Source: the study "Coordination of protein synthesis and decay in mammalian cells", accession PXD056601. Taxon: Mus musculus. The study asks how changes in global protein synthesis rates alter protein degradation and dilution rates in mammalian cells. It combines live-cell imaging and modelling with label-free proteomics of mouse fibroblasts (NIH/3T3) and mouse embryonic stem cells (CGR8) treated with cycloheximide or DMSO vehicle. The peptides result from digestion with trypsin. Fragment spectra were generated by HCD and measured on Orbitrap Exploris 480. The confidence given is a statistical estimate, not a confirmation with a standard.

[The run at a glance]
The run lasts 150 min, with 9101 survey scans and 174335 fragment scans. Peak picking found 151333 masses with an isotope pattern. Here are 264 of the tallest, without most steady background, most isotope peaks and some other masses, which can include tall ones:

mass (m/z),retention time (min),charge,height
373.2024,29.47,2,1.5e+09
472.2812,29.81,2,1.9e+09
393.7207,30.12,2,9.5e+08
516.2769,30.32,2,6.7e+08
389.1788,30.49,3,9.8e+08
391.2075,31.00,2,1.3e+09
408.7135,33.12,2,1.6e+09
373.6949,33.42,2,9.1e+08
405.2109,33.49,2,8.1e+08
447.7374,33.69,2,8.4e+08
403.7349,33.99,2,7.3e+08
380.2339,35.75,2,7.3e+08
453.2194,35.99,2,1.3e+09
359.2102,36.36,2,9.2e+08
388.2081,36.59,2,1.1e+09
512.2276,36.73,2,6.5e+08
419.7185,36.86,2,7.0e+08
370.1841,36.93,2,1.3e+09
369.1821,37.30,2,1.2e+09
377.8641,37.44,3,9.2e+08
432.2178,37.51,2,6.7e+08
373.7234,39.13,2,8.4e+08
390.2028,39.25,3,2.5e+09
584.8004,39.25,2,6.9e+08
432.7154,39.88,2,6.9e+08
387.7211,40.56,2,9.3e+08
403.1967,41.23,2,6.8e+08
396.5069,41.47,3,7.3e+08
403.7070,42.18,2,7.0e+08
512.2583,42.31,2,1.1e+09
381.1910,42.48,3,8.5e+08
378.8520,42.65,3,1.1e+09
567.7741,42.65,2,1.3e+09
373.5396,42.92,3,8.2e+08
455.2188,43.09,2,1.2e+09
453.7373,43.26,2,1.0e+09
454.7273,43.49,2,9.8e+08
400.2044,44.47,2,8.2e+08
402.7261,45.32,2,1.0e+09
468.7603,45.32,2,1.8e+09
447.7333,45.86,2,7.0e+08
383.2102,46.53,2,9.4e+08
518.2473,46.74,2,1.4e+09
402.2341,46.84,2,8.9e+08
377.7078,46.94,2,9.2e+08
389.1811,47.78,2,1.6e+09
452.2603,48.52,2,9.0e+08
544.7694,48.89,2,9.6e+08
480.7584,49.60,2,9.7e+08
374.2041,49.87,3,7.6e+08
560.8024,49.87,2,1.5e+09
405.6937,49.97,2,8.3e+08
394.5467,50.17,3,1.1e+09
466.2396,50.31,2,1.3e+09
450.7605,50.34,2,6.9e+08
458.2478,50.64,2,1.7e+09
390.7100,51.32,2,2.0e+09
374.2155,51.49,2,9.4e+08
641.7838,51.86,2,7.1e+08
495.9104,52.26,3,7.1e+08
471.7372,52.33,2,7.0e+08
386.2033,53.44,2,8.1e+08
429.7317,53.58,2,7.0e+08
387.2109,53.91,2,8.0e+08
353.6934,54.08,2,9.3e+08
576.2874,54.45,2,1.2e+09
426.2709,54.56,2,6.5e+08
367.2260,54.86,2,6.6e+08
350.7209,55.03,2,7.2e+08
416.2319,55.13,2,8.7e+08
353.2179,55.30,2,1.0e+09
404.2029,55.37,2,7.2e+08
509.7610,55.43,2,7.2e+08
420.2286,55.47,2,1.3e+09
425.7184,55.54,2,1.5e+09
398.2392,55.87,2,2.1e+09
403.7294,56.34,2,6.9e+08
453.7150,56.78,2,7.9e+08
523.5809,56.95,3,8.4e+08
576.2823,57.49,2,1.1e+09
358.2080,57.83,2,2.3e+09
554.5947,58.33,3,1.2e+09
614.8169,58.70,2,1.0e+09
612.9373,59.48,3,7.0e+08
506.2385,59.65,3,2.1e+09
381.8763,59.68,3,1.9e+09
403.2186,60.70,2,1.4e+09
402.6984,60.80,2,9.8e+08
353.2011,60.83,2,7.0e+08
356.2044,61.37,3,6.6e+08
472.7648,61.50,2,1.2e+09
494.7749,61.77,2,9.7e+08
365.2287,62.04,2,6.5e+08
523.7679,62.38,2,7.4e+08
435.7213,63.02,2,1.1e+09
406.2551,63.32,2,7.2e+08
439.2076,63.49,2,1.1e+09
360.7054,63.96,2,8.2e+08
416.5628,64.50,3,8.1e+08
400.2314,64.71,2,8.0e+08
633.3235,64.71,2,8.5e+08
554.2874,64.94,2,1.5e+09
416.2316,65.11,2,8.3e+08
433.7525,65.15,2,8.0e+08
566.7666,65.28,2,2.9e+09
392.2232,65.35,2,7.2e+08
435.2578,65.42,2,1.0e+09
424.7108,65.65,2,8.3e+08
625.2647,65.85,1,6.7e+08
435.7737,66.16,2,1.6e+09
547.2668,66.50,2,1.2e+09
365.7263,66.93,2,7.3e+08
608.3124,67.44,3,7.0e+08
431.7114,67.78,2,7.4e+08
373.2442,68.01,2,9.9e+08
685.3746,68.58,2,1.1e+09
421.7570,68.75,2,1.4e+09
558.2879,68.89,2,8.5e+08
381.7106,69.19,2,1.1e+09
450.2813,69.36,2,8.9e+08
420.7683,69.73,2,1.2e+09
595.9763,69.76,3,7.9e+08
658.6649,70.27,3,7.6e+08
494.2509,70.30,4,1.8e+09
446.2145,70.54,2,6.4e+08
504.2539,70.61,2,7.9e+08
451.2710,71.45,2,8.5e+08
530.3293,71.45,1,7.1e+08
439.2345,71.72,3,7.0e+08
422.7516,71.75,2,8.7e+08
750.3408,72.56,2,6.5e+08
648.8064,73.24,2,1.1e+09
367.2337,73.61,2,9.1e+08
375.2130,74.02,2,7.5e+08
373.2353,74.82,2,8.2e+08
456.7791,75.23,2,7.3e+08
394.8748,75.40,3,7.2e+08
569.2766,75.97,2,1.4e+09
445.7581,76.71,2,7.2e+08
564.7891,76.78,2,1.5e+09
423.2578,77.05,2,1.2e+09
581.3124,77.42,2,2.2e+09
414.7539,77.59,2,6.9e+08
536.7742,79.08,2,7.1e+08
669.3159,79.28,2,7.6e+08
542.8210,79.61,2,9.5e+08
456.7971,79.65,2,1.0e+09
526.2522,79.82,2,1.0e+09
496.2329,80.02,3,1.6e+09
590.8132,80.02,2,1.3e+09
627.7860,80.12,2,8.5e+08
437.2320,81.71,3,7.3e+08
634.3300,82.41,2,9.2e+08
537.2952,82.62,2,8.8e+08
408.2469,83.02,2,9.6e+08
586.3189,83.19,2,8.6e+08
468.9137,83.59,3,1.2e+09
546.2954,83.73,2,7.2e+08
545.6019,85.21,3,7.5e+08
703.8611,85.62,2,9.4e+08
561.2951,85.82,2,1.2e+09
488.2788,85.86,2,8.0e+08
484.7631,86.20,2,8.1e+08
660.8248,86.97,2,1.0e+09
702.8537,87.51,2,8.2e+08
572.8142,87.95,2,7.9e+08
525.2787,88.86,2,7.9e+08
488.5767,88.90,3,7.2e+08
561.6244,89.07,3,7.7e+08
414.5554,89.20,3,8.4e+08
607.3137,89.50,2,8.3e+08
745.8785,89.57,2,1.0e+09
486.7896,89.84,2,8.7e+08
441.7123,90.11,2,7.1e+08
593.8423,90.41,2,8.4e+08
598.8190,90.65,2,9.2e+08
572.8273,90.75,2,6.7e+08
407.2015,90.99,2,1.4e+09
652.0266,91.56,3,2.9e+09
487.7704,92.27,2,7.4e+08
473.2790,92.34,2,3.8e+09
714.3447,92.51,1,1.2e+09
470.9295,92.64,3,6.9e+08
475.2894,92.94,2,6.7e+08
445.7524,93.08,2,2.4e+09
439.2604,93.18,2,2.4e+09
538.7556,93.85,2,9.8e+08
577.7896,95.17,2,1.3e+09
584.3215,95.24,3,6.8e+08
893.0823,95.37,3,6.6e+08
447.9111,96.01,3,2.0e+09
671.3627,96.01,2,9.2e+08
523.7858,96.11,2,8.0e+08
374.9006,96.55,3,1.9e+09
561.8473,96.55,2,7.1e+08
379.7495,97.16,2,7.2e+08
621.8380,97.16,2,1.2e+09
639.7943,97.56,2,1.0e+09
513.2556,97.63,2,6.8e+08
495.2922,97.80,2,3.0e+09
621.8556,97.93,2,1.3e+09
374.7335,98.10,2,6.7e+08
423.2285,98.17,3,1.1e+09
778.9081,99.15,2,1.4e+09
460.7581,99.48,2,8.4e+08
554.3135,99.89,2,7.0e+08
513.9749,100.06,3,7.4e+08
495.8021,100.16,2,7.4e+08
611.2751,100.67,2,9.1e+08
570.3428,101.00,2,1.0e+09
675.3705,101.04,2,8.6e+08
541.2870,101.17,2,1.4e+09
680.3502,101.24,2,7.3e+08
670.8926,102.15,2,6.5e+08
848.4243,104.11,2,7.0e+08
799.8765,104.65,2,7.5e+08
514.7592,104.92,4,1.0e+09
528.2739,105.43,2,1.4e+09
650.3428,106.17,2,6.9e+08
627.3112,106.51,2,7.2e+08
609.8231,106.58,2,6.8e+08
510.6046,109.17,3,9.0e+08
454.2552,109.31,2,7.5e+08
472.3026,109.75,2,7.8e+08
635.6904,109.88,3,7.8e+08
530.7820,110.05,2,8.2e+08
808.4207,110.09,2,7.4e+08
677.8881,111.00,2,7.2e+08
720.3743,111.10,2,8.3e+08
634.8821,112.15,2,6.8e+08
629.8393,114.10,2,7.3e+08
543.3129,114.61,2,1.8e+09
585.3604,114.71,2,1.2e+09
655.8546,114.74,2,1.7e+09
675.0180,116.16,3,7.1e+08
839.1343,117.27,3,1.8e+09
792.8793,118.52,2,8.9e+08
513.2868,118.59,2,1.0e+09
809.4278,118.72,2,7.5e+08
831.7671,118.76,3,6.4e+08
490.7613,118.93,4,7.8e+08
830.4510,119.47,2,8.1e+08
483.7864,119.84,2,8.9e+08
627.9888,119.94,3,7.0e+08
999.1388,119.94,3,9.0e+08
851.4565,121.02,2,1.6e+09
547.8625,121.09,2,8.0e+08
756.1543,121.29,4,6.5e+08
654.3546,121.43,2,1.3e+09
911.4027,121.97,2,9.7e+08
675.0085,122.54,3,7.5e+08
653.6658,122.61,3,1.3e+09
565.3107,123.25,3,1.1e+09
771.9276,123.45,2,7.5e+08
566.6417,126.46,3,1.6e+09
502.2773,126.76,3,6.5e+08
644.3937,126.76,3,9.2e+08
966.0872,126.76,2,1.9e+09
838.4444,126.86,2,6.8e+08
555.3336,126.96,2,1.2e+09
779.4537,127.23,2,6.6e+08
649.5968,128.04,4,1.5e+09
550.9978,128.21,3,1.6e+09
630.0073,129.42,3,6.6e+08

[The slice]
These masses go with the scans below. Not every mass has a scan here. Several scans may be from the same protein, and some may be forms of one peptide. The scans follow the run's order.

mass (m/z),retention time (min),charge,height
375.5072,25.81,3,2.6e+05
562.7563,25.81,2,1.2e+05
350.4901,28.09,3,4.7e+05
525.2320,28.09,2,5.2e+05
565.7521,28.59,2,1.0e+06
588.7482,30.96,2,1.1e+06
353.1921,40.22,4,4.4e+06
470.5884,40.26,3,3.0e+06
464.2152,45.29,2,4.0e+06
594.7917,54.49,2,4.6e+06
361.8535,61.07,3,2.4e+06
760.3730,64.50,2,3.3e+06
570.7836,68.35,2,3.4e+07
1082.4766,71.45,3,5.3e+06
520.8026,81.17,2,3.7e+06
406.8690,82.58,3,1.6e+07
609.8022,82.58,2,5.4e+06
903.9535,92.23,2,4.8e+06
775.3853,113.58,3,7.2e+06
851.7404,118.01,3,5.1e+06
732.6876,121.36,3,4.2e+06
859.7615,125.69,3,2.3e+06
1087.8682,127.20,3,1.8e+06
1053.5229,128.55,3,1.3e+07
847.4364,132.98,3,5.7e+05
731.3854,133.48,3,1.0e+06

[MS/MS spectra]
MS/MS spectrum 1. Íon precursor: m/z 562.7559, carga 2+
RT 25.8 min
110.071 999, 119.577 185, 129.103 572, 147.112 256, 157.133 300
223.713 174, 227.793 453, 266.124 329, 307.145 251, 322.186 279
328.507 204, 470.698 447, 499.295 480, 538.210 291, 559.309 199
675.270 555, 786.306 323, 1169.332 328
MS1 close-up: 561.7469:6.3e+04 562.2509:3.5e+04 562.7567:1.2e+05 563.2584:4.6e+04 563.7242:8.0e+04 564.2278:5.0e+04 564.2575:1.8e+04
Ranking:
#1 ALHQHC[Carbamidomethyl]AC[Carbamidomethyl]K	fairly confident, 95%
Interpreted peaks: 147.112 y1, 307.145 y2, 538.210 y4, 675.270 y5, 470.698 y7++, 322.186 b3, 129.103 y1-H2O, 786.306 y6-NH3, 157.133 a2, 266.124 internal HQ, 110.071 immonium H

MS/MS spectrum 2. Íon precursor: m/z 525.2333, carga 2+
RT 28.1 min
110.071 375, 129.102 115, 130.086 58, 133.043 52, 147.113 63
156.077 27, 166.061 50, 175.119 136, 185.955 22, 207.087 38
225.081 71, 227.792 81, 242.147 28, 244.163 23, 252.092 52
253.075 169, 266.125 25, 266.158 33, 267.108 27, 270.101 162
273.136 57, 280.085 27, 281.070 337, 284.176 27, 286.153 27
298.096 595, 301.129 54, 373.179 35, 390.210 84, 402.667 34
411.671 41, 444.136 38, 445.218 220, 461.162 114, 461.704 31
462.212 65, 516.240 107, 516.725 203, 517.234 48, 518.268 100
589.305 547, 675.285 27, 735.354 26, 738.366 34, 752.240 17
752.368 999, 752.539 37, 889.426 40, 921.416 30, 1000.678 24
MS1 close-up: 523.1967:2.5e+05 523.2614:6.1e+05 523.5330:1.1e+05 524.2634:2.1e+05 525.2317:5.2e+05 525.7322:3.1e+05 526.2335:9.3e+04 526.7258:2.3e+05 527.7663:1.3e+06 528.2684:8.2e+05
Ranking:
#1 C[Carbamidomethyl]HYAQSQR	confident, 99%
Interpreted peaks: 175.119 y1, 390.210 y3, 518.268 y4, 589.305 y5, 752.368 y6, 889.426 y7, 445.218 y7++, 298.096 b2, 461.162 b3, 286.153 y2-NH3, 373.179 y3-NH3, 280.085 b2-H2O, 133.043 a1, 270.101 a2, 273.136 internal HY-CO, 301.129 internal HY, 110.071 immonium H

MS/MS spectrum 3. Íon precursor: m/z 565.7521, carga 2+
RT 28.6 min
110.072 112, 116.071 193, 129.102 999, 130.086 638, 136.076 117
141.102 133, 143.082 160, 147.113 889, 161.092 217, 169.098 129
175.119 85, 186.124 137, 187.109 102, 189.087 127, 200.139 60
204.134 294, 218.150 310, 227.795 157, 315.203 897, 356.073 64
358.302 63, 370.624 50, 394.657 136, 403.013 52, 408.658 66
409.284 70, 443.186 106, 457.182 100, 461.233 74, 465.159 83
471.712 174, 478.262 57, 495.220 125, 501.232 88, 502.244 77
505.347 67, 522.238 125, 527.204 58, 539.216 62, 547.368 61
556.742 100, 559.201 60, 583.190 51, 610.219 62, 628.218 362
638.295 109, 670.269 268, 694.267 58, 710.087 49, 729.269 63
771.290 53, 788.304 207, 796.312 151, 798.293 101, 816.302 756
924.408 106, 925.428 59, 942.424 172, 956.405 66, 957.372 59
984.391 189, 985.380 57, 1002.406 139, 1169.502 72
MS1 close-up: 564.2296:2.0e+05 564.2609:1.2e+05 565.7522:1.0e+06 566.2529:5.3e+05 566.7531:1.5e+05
Ranking: no confident match

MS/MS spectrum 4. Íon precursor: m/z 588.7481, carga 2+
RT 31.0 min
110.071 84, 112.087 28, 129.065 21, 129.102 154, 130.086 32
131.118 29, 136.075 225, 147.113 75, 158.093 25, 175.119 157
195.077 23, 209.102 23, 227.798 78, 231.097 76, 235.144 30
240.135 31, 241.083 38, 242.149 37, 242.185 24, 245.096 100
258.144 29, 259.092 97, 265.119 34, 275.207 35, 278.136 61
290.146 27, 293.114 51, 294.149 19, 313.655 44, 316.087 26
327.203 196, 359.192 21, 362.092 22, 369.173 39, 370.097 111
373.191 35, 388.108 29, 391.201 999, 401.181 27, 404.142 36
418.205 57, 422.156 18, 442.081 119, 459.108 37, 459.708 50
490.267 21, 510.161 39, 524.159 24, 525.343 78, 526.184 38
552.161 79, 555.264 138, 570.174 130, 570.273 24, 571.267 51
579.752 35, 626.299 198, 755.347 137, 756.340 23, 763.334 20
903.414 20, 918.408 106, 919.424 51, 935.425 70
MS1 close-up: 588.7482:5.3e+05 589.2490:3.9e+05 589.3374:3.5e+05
Ranking:
#1 EEYEAHQDR	confident, 99%
Interpreted peaks: 175.119 y1, 290.146 y2, 418.205 y3, 555.264 y4, 278.136 y4++, 626.299 y5, 313.655 y5++, 755.347 y6, 918.408 y7, 459.708 y7++, 259.092 b2, 422.156 b3, 158.093 y1-NH3, 401.181 y3-NH3, 369.173 y6-H2O++, 241.083 b2-H2O, 404.142 b3-H2O, 231.097 a2, 110.071 immonium H, 112.087 immonium R-NH3, 136.075 immonium Y

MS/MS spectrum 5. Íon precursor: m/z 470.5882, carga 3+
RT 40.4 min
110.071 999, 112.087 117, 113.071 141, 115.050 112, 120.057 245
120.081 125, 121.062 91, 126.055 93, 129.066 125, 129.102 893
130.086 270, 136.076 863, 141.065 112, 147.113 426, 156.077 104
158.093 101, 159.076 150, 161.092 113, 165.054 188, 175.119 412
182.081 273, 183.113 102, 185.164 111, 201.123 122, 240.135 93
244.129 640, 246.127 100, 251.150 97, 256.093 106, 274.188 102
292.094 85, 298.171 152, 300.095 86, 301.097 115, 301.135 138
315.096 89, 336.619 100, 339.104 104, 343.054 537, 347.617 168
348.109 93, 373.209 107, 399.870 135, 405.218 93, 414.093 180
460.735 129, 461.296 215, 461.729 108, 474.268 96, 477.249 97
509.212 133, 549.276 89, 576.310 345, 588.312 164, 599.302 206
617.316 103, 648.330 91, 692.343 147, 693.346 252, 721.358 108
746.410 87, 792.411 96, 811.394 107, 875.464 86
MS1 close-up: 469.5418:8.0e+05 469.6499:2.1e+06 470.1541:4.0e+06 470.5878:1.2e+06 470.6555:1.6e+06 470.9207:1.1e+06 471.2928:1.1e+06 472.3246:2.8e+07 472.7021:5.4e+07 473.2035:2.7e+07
Ranking:
#1 LVHGQEGLDSAKR	confident, 99%
Interpreted peaks: 175.119 y1, 576.310 y5, 746.410 y7, 875.464 y8, 599.302 y11++, 399.870 y11+++, 721.358 b7, 158.093 y1-NH3, 185.164 a2, 110.071 immonium H, 112.087 immonium R-NH3

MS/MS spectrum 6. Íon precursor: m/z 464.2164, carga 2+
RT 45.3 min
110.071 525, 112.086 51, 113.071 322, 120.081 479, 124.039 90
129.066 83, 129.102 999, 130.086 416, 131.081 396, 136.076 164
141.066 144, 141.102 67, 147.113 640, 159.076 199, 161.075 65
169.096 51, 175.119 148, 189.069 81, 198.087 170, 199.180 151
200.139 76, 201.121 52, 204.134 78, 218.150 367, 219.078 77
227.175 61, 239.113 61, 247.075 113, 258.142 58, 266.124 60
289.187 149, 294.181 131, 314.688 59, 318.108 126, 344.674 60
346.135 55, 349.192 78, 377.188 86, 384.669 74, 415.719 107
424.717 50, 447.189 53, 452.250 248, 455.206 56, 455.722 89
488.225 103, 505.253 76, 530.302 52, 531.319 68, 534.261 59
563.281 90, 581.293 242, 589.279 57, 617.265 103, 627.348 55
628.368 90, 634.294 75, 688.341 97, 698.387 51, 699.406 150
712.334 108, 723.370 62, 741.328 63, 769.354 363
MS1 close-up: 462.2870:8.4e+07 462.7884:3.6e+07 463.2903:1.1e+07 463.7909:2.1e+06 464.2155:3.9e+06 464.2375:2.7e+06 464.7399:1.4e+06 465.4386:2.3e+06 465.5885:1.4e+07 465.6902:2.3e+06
Ranking:
#1 GTGMEYAAK	confident, 99%
Interpreted peaks: 147.113 y1, 218.150 y2, 289.187 y3, 452.250 y4, 581.293 y5, 712.334 y6, 769.354 y7, 159.076 b2, 129.102 y1-H2O, 130.086 y1-NH3, 200.139 y2-H2O, 201.121 y2-NH3, 563.281 y5-H2O, 141.066 b2-H2O, 198.087 b3-H2O, 131.081 a2, 455.206 prec-H2O++, 136.076 immonium Y

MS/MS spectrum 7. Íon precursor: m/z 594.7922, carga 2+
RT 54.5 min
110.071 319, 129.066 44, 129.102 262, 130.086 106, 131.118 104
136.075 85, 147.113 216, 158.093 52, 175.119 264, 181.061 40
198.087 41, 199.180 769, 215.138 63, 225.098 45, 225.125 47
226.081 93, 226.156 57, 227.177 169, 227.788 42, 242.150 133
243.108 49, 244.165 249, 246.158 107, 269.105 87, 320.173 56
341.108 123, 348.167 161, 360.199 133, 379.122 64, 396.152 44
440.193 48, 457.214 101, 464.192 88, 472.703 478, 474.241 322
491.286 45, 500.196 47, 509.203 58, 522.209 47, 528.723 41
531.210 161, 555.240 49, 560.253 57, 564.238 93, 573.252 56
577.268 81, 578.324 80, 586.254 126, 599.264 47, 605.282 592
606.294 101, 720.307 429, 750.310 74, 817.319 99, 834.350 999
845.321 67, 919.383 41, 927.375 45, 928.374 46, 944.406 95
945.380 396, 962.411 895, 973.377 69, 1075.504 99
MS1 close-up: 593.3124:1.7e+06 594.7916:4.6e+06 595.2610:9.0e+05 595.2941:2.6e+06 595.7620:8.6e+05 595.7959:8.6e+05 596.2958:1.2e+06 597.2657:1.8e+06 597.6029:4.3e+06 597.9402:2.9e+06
Ranking:
#1 LLQNDMNNAR	confident, 99%
Interpreted peaks: 175.119 y1, 246.158 y2, 360.199 y3, 474.241 y4, 605.282 y5, 720.307 y6, 834.350 y7, 962.411 y8, 1075.504 y9, 227.177 b2, 158.093 y1-NH3, 457.214 y4-NH3, 817.319 y7-NH3, 944.406 y8-H2O, 945.380 y8-NH3, 472.703 y8-H2O++, 199.180 a2, 242.150 internal LQ, 243.108 internal QN

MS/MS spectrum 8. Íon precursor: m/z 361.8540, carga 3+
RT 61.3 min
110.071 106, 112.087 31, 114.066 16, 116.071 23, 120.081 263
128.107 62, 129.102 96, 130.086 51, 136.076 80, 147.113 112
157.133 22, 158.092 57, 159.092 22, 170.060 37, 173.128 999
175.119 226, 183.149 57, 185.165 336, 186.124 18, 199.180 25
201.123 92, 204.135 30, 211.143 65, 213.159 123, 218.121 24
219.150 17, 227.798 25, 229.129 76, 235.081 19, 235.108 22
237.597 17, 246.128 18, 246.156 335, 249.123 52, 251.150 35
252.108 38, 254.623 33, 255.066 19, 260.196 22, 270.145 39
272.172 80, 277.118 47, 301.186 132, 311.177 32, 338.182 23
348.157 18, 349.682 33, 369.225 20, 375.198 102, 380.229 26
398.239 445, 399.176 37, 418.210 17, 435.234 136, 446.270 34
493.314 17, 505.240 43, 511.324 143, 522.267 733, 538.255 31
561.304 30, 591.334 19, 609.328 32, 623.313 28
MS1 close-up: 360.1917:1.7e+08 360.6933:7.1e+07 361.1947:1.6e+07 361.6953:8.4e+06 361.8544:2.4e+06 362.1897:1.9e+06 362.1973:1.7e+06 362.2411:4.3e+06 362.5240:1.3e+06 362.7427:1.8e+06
Ranking:
#1 NHFHLPYR	fairly confident, 90%
Interpreted peaks: 175.119 y1, 338.182 y2, 435.234 y3, 218.121 y3++, 229.129 y5+++, 252.108 b2, 399.176 b3, 158.092 y1-NH3, 418.210 y3-NH3, 235.081 b2-NH3, 110.071 immonium H, 112.087 immonium R-NH3, 120.081 immonium F, 136.076 immonium Y

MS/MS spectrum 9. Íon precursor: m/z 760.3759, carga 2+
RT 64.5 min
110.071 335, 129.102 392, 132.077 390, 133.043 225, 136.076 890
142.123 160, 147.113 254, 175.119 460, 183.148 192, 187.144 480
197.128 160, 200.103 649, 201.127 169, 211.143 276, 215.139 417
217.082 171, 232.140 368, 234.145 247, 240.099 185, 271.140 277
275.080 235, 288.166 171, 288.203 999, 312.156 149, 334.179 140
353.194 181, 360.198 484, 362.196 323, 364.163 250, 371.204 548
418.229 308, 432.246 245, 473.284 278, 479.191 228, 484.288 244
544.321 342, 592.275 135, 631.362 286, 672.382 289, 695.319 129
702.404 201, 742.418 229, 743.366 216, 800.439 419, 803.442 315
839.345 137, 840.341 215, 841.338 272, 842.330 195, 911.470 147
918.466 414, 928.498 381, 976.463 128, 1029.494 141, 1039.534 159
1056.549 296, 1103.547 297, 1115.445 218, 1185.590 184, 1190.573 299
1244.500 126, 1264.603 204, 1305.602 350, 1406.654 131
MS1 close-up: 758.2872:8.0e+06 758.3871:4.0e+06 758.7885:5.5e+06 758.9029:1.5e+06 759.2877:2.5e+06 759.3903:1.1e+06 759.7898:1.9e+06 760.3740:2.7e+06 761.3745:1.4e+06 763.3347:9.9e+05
Ranking:
#1 ITDSGQDTAFLHSK	confident, 99%
Interpreted peaks: 147.113 y1, 234.145 y2, 371.204 y3, 484.288 y4, 631.362 y5, 803.442 y7, 918.466 y8, 1103.547 y10, 1190.573 y11, 1305.602 y12, 1406.654 y13, 215.139 b2, 129.102 y1-H2O, 353.194 y3-H2O, 1029.494 y9-NH3, 695.319 y13-NH3++, 197.128 b2-H2O, 312.156 b3-H2O, 187.144 a2, 110.071 immonium H

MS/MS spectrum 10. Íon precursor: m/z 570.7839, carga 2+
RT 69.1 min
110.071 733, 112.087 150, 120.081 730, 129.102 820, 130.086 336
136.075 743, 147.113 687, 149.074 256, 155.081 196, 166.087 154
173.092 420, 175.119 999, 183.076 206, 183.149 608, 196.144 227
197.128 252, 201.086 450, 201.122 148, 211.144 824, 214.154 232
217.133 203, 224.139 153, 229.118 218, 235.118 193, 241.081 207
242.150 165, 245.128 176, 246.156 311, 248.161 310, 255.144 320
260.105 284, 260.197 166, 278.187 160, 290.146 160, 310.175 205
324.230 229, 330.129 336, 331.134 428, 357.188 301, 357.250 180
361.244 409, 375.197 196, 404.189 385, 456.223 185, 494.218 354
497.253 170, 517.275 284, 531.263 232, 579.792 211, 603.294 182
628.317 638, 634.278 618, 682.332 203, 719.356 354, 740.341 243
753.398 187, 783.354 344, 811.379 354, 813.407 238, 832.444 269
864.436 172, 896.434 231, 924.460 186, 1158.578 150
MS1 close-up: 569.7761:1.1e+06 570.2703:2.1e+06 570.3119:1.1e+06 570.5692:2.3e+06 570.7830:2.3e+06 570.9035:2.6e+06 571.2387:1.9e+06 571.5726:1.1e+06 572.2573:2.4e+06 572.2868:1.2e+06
Ranking: no confident match

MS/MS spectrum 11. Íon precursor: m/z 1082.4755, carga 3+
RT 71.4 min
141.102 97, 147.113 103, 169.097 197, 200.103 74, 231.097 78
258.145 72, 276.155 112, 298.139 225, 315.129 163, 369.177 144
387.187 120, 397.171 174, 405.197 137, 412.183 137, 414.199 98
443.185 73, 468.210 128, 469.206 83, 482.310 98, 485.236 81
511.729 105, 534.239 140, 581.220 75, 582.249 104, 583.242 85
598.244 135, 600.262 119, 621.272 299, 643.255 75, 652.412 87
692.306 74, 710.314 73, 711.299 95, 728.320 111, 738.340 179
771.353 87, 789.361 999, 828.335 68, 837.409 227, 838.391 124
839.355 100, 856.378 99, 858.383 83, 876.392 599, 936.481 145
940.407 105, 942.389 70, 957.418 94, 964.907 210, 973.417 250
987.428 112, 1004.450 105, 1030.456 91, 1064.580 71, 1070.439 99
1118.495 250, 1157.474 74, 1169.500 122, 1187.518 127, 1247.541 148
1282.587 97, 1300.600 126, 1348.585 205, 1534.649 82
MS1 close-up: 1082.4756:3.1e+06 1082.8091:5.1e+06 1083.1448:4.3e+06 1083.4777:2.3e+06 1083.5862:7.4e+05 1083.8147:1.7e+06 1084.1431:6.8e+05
Ranking:
#1 QADVADQQTTELPAENGETENQSPASEEEK	confident, 99%
Interpreted peaks: 147.113 y1, 276.155 y2, 405.197 y3, 534.239 y4, 621.272 y5, 692.306 y6, 789.361 y7, 876.392 y8, 1004.450 y9, 1118.495 y10, 1247.541 y11, 1348.585 y12, 1534.649 y14, 973.417 y18++, 200.103 b2, 315.129 b3, 414.199 b4, 485.236 b5, 600.262 b6, 728.320 b7, 856.378 b8, 957.418 b9, 1187.518 b11, 1300.600 b12, 258.145 y2-H2O, 387.187 y3-H2O, 771.353 y7-H2O, 858.383 y8-H2O, 987.428 y9-NH3, 964.907 y18-NH3++, 397.171 b4-NH3, 468.210 b5-NH3, 582.249 b6-H2O, 710.314 b7-H2O, 711.299 b7-NH3, 839.355 b8-NH3, 940.407 b9-NH3, 1169.500 b11-H2O, 1282.587 b12-H2O, 141.102 internal PA-CO, 169.097 internal PA, 231.097 internal TE, 298.139 internal PAE, 412.183 internal PAEN, 443.185 internal ADQQ, 469.206 internal PAENG, 598.244 internal PAENGE, 643.255 internal PASEEE

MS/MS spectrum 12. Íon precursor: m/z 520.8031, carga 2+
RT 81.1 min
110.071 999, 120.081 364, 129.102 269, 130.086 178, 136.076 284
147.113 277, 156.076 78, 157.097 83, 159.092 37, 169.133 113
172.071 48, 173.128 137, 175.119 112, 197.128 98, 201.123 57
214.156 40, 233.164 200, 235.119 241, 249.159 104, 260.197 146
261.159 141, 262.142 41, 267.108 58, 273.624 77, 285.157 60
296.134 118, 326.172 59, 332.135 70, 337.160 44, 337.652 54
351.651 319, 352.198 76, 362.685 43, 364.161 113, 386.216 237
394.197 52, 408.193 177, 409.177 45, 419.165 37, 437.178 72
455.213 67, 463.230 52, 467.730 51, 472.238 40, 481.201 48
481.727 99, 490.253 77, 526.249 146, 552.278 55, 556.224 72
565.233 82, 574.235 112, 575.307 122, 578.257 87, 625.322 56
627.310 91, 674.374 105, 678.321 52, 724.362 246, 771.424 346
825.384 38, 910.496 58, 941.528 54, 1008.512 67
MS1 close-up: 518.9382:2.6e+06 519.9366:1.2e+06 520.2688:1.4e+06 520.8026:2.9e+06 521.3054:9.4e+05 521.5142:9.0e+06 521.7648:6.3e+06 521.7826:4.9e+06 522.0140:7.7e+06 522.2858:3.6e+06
Ranking:
#1 VGLPVEEAVK	confident, 99%
Interpreted peaks: 147.113 y1, 575.307 y5, 674.374 y6, 771.424 y7, 386.216 y7++, 941.528 y9, 157.097 b2, 130.086 y1-NH3, 129.102 a2, 326.172 internal PVE, 455.213 internal PVEE, 526.249 internal PVEEA, 625.322 internal PVEEAV

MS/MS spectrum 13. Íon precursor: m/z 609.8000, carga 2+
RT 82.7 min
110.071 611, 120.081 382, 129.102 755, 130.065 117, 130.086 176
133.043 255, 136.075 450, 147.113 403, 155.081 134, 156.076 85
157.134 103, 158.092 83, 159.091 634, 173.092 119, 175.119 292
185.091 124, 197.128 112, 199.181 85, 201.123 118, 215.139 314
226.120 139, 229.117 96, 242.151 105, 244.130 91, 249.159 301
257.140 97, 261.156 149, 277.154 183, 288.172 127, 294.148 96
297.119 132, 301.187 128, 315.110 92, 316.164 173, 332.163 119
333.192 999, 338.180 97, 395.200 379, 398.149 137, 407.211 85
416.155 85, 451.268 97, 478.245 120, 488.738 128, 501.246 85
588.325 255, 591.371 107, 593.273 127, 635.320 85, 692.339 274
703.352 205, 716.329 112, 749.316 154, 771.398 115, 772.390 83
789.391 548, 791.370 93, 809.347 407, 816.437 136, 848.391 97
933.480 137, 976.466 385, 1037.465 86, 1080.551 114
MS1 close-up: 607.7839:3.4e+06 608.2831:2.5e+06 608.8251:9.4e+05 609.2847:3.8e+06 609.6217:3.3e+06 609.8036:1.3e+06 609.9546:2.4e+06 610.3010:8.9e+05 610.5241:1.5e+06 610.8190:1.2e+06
Ranking:
#1 EIC[Carbamidomethyl]LDHLYR	confident, 99%
Interpreted peaks: 175.119 y1, 338.180 y2, 451.268 y3, 588.325 y4, 703.352 y5, 816.437 y6, 976.466 y7, 488.738 y7++, 158.092 y1-NH3, 215.139 a2, 110.071 immonium H, 133.043 immonium C(cam), 136.075 immonium Y

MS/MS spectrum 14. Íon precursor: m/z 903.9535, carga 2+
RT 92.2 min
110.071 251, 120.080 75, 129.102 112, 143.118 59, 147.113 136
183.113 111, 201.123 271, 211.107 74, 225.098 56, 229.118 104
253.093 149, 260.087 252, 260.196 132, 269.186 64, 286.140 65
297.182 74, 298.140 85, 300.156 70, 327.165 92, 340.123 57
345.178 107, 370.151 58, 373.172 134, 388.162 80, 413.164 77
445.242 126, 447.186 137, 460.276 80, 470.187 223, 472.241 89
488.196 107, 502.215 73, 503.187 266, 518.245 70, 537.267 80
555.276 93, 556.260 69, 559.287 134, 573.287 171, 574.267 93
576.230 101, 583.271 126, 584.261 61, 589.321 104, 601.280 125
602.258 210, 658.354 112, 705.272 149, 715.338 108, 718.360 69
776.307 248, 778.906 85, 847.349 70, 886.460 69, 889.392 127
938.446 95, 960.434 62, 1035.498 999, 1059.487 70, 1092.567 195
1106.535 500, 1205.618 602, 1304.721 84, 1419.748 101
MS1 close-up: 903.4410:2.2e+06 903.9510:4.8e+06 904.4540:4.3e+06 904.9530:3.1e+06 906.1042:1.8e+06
Ranking:
#1 YSHDVLSEQNFQVLK	confident, 99%
Interpreted peaks: 147.113 y1, 260.196 y2, 1092.567 y9, 1304.721 y11, 1419.748 y12, 778.906 y13++, 388.162 b3, 503.187 b4, 602.258 b5, 715.338 b6, 129.102 y1-H2O, 370.151 b3-H2O, 340.123 internal SHD, 110.071 immonium H, 120.080 immonium F
Likely interfering peptide: EVSDGIVAPGYEEEALK, 2+, precursor 903.44. Ions: 229.118 b2, 460.276 y4, 488.196 b5, 589.321 y5, 601.280 b6, 718.360 y6, 938.446 y8, 1035.498 y9, 1106.535 y10

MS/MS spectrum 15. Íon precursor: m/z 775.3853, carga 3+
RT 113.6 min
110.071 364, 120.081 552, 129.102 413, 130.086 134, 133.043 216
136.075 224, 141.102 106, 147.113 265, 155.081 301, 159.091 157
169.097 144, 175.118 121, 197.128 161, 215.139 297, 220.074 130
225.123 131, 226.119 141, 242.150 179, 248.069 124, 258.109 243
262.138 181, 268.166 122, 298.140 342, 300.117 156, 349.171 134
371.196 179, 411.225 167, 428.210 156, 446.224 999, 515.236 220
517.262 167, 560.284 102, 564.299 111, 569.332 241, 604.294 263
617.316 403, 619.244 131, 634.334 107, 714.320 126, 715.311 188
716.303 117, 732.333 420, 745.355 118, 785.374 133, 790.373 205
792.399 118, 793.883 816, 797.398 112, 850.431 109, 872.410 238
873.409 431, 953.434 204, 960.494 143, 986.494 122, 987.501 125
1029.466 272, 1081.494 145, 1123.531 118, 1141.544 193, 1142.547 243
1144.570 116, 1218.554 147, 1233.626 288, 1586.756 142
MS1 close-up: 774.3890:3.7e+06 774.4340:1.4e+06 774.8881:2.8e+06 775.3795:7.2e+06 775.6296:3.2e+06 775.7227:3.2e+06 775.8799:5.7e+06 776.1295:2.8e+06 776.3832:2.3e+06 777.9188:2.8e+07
Ranking:
#1 EASFSELVLDPGTSVIDTC[Carbamidomethyl]RK	tentative, 60%
Interpreted peaks: 147.113 y1, 792.399 y6, 1233.626 y11, 617.316 y11++, 129.102 y1-H2O, 130.086 y1-NH3, 960.494 y8-H2O, 120.081 immonium F, 133.043 immonium C(cam)

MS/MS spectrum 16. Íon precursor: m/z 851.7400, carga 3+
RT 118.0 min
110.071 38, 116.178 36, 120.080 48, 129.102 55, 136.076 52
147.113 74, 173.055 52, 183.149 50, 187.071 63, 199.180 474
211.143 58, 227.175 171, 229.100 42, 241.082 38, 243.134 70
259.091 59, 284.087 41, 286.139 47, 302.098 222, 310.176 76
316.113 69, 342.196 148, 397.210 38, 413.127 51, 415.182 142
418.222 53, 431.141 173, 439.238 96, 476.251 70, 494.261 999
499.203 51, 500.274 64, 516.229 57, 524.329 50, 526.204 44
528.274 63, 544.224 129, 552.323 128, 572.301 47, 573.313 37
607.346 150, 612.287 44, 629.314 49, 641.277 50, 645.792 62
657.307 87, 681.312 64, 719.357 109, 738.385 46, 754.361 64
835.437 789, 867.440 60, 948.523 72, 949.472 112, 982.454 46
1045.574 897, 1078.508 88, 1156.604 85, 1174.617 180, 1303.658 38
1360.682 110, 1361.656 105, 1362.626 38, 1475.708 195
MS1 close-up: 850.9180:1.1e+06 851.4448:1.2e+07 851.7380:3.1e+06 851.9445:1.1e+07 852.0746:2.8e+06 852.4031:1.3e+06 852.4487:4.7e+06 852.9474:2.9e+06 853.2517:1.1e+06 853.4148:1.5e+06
Ranking:
#1 C[Carbamidomethyl]TQALYHSSIEALEVMSDQELK isolated at M+1	leaning, 70%
Interpreted peaks: 147.113 y1, 719.357 y6, 949.472 y8, 1078.508 y9, 645.792 b11++, 681.312 b12++, 129.102 y1-H2O, 500.274 y4-NH3, 110.071 immonium H, 136.076 immonium Y

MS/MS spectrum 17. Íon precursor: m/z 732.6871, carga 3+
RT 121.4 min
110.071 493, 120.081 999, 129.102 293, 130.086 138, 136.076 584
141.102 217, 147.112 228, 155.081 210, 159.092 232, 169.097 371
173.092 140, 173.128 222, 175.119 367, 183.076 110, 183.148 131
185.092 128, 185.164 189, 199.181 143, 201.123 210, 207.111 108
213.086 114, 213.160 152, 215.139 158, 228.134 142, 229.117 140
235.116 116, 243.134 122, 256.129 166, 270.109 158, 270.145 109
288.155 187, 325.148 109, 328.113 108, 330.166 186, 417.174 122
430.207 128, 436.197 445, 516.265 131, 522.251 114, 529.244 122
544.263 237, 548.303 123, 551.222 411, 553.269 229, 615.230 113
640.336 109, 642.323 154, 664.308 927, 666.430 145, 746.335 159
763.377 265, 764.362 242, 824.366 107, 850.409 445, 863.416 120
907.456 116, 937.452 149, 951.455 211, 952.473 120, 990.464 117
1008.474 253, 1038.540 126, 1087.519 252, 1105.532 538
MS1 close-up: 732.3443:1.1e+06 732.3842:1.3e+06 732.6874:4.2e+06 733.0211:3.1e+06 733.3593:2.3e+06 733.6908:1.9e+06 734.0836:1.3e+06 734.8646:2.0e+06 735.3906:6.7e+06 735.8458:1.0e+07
Ranking:
#1 EASFSELVLDPGTSVIDTC[Carbamidomethyl]R	confident, 99%
Interpreted peaks: 175.119 y1, 436.197 y3, 551.222 y4, 664.308 y5, 763.377 y6, 850.409 y7, 951.455 y8, 1008.474 y9, 1105.532 y10, 553.269 y10++, 863.416 b8, 990.464 y9-H2O, 1087.519 y10-H2O, 544.263 y10-H2O++, 183.076 b2-H2O, 270.109 b3-H2O, 417.174 b4-H2O, 746.335 b7-H2O, 173.092 a2, 155.081 internal PG, 185.092 internal DP-CO, 185.164 internal LV-CO, 201.123 internal LD-CO, 213.086 internal DP, 213.160 internal LV, 215.139 internal EL-CO, 229.117 internal LD, 243.134 internal EL, 256.129 internal PGT, 270.145 internal TSV-H2O, 288.155 internal TSV, 330.166 internal SEL, 120.081 immonium F

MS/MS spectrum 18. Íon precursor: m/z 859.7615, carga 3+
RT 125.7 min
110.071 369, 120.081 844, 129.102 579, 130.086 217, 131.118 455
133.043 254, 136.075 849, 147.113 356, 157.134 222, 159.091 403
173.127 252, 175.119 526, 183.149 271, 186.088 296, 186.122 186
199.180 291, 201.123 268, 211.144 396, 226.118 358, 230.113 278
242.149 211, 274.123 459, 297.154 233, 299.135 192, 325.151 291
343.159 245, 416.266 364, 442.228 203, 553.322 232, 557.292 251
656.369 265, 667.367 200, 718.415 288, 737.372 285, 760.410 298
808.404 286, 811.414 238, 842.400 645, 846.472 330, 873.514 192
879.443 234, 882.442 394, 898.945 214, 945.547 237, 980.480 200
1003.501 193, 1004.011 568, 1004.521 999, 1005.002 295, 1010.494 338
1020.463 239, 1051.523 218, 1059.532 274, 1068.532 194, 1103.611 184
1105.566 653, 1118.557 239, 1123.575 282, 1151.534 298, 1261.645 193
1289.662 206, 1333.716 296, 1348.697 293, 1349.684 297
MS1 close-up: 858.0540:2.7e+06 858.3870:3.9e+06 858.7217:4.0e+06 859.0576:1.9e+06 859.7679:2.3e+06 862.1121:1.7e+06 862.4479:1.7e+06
Ranking: none found

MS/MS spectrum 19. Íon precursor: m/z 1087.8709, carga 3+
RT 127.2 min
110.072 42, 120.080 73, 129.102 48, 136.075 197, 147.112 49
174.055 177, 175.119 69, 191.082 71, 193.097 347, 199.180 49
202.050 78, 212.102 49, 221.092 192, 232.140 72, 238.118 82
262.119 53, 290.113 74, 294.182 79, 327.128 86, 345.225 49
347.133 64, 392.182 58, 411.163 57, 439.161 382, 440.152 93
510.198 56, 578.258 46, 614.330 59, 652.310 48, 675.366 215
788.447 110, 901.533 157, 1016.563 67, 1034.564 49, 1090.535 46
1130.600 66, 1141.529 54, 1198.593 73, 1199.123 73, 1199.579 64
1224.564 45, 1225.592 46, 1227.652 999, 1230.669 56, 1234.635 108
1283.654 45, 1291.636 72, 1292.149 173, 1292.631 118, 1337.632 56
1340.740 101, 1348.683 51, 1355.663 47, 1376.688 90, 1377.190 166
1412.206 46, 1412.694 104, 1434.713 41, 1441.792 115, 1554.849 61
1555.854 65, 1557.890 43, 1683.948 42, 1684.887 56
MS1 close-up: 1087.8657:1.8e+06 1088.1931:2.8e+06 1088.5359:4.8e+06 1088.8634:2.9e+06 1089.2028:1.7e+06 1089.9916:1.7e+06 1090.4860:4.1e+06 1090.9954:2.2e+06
Ranking:
#1 GYW[Dioxidation]AGLDASAQTTSHELTIPNDLIGC[Carbamidomethyl]IIGR	fairly confident, 90%
Interpreted peaks: 175.119 y1, 232.140 y2, 345.225 y3, 675.366 y6, 788.447 y7, 901.533 y8, 1016.563 y9, 1130.600 y10, 1227.652 y11, 614.330 y11++, 1340.740 y12, 1441.792 y13, 1554.849 y14, 1291.636 y24++, 1376.688 y26++, 1412.206 y27++, 221.092 b2, 439.161 b3, 510.198 b4, 193.097 a2, 411.163 a3, 212.102 internal PN, 262.119 internal W[Dioxidation]A-CO, 290.113 internal W[Dioxidation]A, 327.128 internal PND, 347.133 internal W[Dioxidation]AG, 110.072 immonium H, 136.075 immonium Y, 1292.149 y24++ M+1, 1377.190 y26++ M+1, 1555.854 y14 M+1

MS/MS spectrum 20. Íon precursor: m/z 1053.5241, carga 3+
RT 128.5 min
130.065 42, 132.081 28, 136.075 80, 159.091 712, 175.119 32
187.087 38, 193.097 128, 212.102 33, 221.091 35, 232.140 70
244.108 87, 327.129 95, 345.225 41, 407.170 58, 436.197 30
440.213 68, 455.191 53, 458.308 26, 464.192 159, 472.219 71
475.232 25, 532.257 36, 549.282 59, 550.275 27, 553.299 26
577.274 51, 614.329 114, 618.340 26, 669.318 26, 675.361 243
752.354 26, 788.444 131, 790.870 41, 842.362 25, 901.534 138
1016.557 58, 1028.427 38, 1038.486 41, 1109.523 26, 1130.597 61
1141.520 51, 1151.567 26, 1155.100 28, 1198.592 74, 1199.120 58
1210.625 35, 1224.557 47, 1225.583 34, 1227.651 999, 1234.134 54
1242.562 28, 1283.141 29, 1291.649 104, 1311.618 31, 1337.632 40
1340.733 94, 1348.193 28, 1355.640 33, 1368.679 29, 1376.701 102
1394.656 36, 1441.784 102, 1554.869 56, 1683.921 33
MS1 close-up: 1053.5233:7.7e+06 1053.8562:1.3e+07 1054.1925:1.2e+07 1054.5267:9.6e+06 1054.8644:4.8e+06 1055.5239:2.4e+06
Ranking:
#1 GYWGLDASAQTTSHELTIPNDLIGC[Carbamidomethyl]IIGR	confident, 99%
Interpreted peaks: 175.119 y1, 232.140 y2, 345.225 y3, 458.308 y4, 618.340 y5, 675.361 y6, 788.444 y7, 901.534 y8, 1016.557 y9, 1130.597 y10, 1227.651 y11, 614.329 y11++, 1340.733 y12, 1441.784 y13, 1554.869 y14, 1683.921 y15, 1155.100 y21++, 1234.134 y23++, 1291.649 y24++, 1348.193 y25++, 1376.701 y26++, 221.091 b2, 407.170 b3, 464.192 b4, 577.274 b5, 1210.625 y11-NH3, 1283.141 y24-NH3++, 193.097 a2, 436.197 a4, 549.282 a5, 212.102 internal PN, 244.108 internal WG, 327.129 internal PND, 440.213 internal IPND, 455.191 internal TSHE, 472.219 internal WGLD, 553.299 internal PNDLI, 136.075 immonium Y, 159.091 immonium W

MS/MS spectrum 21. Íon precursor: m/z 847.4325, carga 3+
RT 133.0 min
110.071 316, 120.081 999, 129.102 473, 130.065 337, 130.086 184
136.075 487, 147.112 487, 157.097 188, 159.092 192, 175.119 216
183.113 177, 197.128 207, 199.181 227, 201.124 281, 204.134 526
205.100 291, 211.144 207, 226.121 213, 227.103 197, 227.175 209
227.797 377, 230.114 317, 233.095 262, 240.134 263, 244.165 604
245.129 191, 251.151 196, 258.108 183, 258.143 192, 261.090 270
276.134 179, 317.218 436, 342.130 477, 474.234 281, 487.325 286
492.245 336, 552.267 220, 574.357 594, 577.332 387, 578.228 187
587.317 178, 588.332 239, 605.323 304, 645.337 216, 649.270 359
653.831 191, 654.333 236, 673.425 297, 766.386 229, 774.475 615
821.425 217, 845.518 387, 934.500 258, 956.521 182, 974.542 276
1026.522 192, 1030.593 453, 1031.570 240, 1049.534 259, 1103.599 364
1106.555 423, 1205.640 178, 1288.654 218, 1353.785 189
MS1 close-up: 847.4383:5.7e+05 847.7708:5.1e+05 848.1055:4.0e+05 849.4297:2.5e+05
Ranking:
#1 VPFLNSYIDGVTMEEATVSGILGK	confident, 99%
Interpreted peaks: 147.112 y1, 204.134 y2, 317.218 y3, 487.325 y5, 244.165 y5++, 574.357 y6, 673.425 y7, 774.475 y8, 845.518 y9, 974.542 y10, 1103.599 y11, 197.128 b2, 821.425 b7, 934.500 b8, 1049.534 b9, 1106.555 b10, 1205.640 b11, 129.102 y1-H2O, 130.086 y1-NH3, 1288.654 b12-H2O, 157.097 internal GV, 183.113 internal VT-H2O, 199.181 internal IL-CO, 201.124 internal VT, 205.100 internal TM-CO, 227.175 internal IL, 233.095 internal TM, 240.134 internal GVT-H2O, 245.129 internal PF, 258.143 internal GVT, 261.090 internal ME, 120.081 immonium F, 136.075 immonium Y

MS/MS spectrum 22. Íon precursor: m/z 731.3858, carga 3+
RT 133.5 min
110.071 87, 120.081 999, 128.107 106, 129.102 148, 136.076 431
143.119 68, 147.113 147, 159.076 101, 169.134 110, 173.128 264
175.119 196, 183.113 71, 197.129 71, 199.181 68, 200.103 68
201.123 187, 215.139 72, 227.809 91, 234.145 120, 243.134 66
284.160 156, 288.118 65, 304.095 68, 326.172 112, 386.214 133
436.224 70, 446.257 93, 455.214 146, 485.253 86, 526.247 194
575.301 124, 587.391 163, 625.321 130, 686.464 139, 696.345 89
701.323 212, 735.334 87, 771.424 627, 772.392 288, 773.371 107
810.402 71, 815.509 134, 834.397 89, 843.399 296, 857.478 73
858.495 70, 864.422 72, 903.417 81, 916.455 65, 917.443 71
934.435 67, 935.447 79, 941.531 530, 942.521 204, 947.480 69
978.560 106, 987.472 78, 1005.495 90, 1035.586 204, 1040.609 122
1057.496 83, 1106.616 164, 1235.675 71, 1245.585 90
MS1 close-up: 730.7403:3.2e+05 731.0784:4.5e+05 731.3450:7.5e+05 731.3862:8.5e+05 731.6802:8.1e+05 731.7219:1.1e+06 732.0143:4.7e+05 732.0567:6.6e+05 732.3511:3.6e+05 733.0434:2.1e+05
Compared with scan 12, this peptide measures about 1151.54 Da heavier. Recurring here: that scan's y1, y5, y7, y7++ and y9.
Ranking:
#1 TSIIADDFAAFVGLPVEEAVK	fairly confident, 90%
Interpreted peaks: 147.113 y1, 446.257 y4, 575.301 y5, 771.424 y7, 386.214 y7++, 941.531 y9, 1040.609 y10, 934.435 b9, 1005.495 b10, 129.102 y1-H2O, 284.160 b3-H2O, 916.455 b9-H2O, 987.472 b10-H2O, 326.172 internal PVE, 455.214 internal PVEE, 526.247 internal PVEEA, 625.321 internal PVEEAV, 120.081 immonium F, 935.447 b9 M+1

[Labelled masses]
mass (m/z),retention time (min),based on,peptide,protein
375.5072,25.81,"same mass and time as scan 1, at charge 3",ALHQHC[Carbamidomethyl]AC[Carbamidomethyl]K,Dop1a
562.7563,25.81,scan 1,ALHQHC[Carbamidomethyl]AC[Carbamidomethyl]K,Dop1a
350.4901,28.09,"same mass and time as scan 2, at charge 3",C[Carbamidomethyl]HYAQSQR,Zc3hav1
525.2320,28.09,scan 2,C[Carbamidomethyl]HYAQSQR,Zc3hav1
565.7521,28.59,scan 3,unlabelled,-
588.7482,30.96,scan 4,EEYEAHQDR,Ring1
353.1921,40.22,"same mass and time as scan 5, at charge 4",LVHGQEGLDSAKR,Yars2
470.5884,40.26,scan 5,LVHGQEGLDSAKR,Yars2
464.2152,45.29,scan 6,GTGMEYAAK,Dapk3
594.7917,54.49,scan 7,LLQNDMNNAR,Cops8
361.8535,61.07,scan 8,NHFHLPYR,Zc3hav1
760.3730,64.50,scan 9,ITDSGQDTAFLHSK,Zc3hav1
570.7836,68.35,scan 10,unlabelled,-
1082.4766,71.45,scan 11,QADVADQQTTELPAENGETENQSPASEEEK,Hmgn1
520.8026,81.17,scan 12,VGLPVEEAVK,Cops8
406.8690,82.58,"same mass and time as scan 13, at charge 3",EIC[Carbamidomethyl]LDHLYR,Zc3hav1
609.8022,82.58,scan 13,EIC[Carbamidomethyl]LDHLYR,Zc3hav1
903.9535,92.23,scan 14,YSHDVLSEQNFQVLK,Zc3hav1
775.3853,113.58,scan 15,EASFSELVLDPGTSVIDTC[Carbamidomethyl]RK (uncertain),"Yars2, if the peptide is right"
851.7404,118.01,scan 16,C[Carbamidomethyl]TQALYHSSIEALEVMSDQELK isolated at M+1 (uncertain),"Yars2, if the peptide is right"
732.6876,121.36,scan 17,EASFSELVLDPGTSVIDTC[Carbamidomethyl]R,Yars2
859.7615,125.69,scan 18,unlabelled,-
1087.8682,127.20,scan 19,GYW[Dioxidation]AGLDASAQTTSHELTIPNDLIGC[Carbamidomethyl]IIGR,Pcbp2
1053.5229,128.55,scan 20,GYWGLDASAQTTSHELTIPNDLIGC[Carbamidomethyl]IIGR,a variant or close relative of Pcbp2
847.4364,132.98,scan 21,VPFLNSYIDGVTMEEATVSGILGK,Zc3hav1
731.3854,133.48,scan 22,TSIIADDFAAFVGLPVEEAVK,Cops8

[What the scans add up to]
- Scans 2, 8, 9, 13, 14 and 21: 6 peptides of Zinc finger CCCH-type antiviral protein 1 (Zc3hav1, Q3UPF5). These scans cover residues 96-103, 108-122, 389-412, 444-457, 602-610 and 620-627 of its 946 residues.
- Scans 5 and 17: 2 peptides of Tyrosine--tRNA ligase, mitochondrial (Yars2, Q8BYL4). These scans cover residues 351-363 and 390-409 of its 472 residues. Scans 15 and 16 may belong here too.
- Scans 7, 12 and 22: 3 peptides of COP9 signalosome complex subunit 8 (Cops8, Q8VBV7). These scans cover residues 45-54 and 126-146 of its 209 residues.
- Scans 19 and 20: 2 peptides of Poly(rC)-binding protein 2 (Pcbp2, Q61990) or of its close relatives.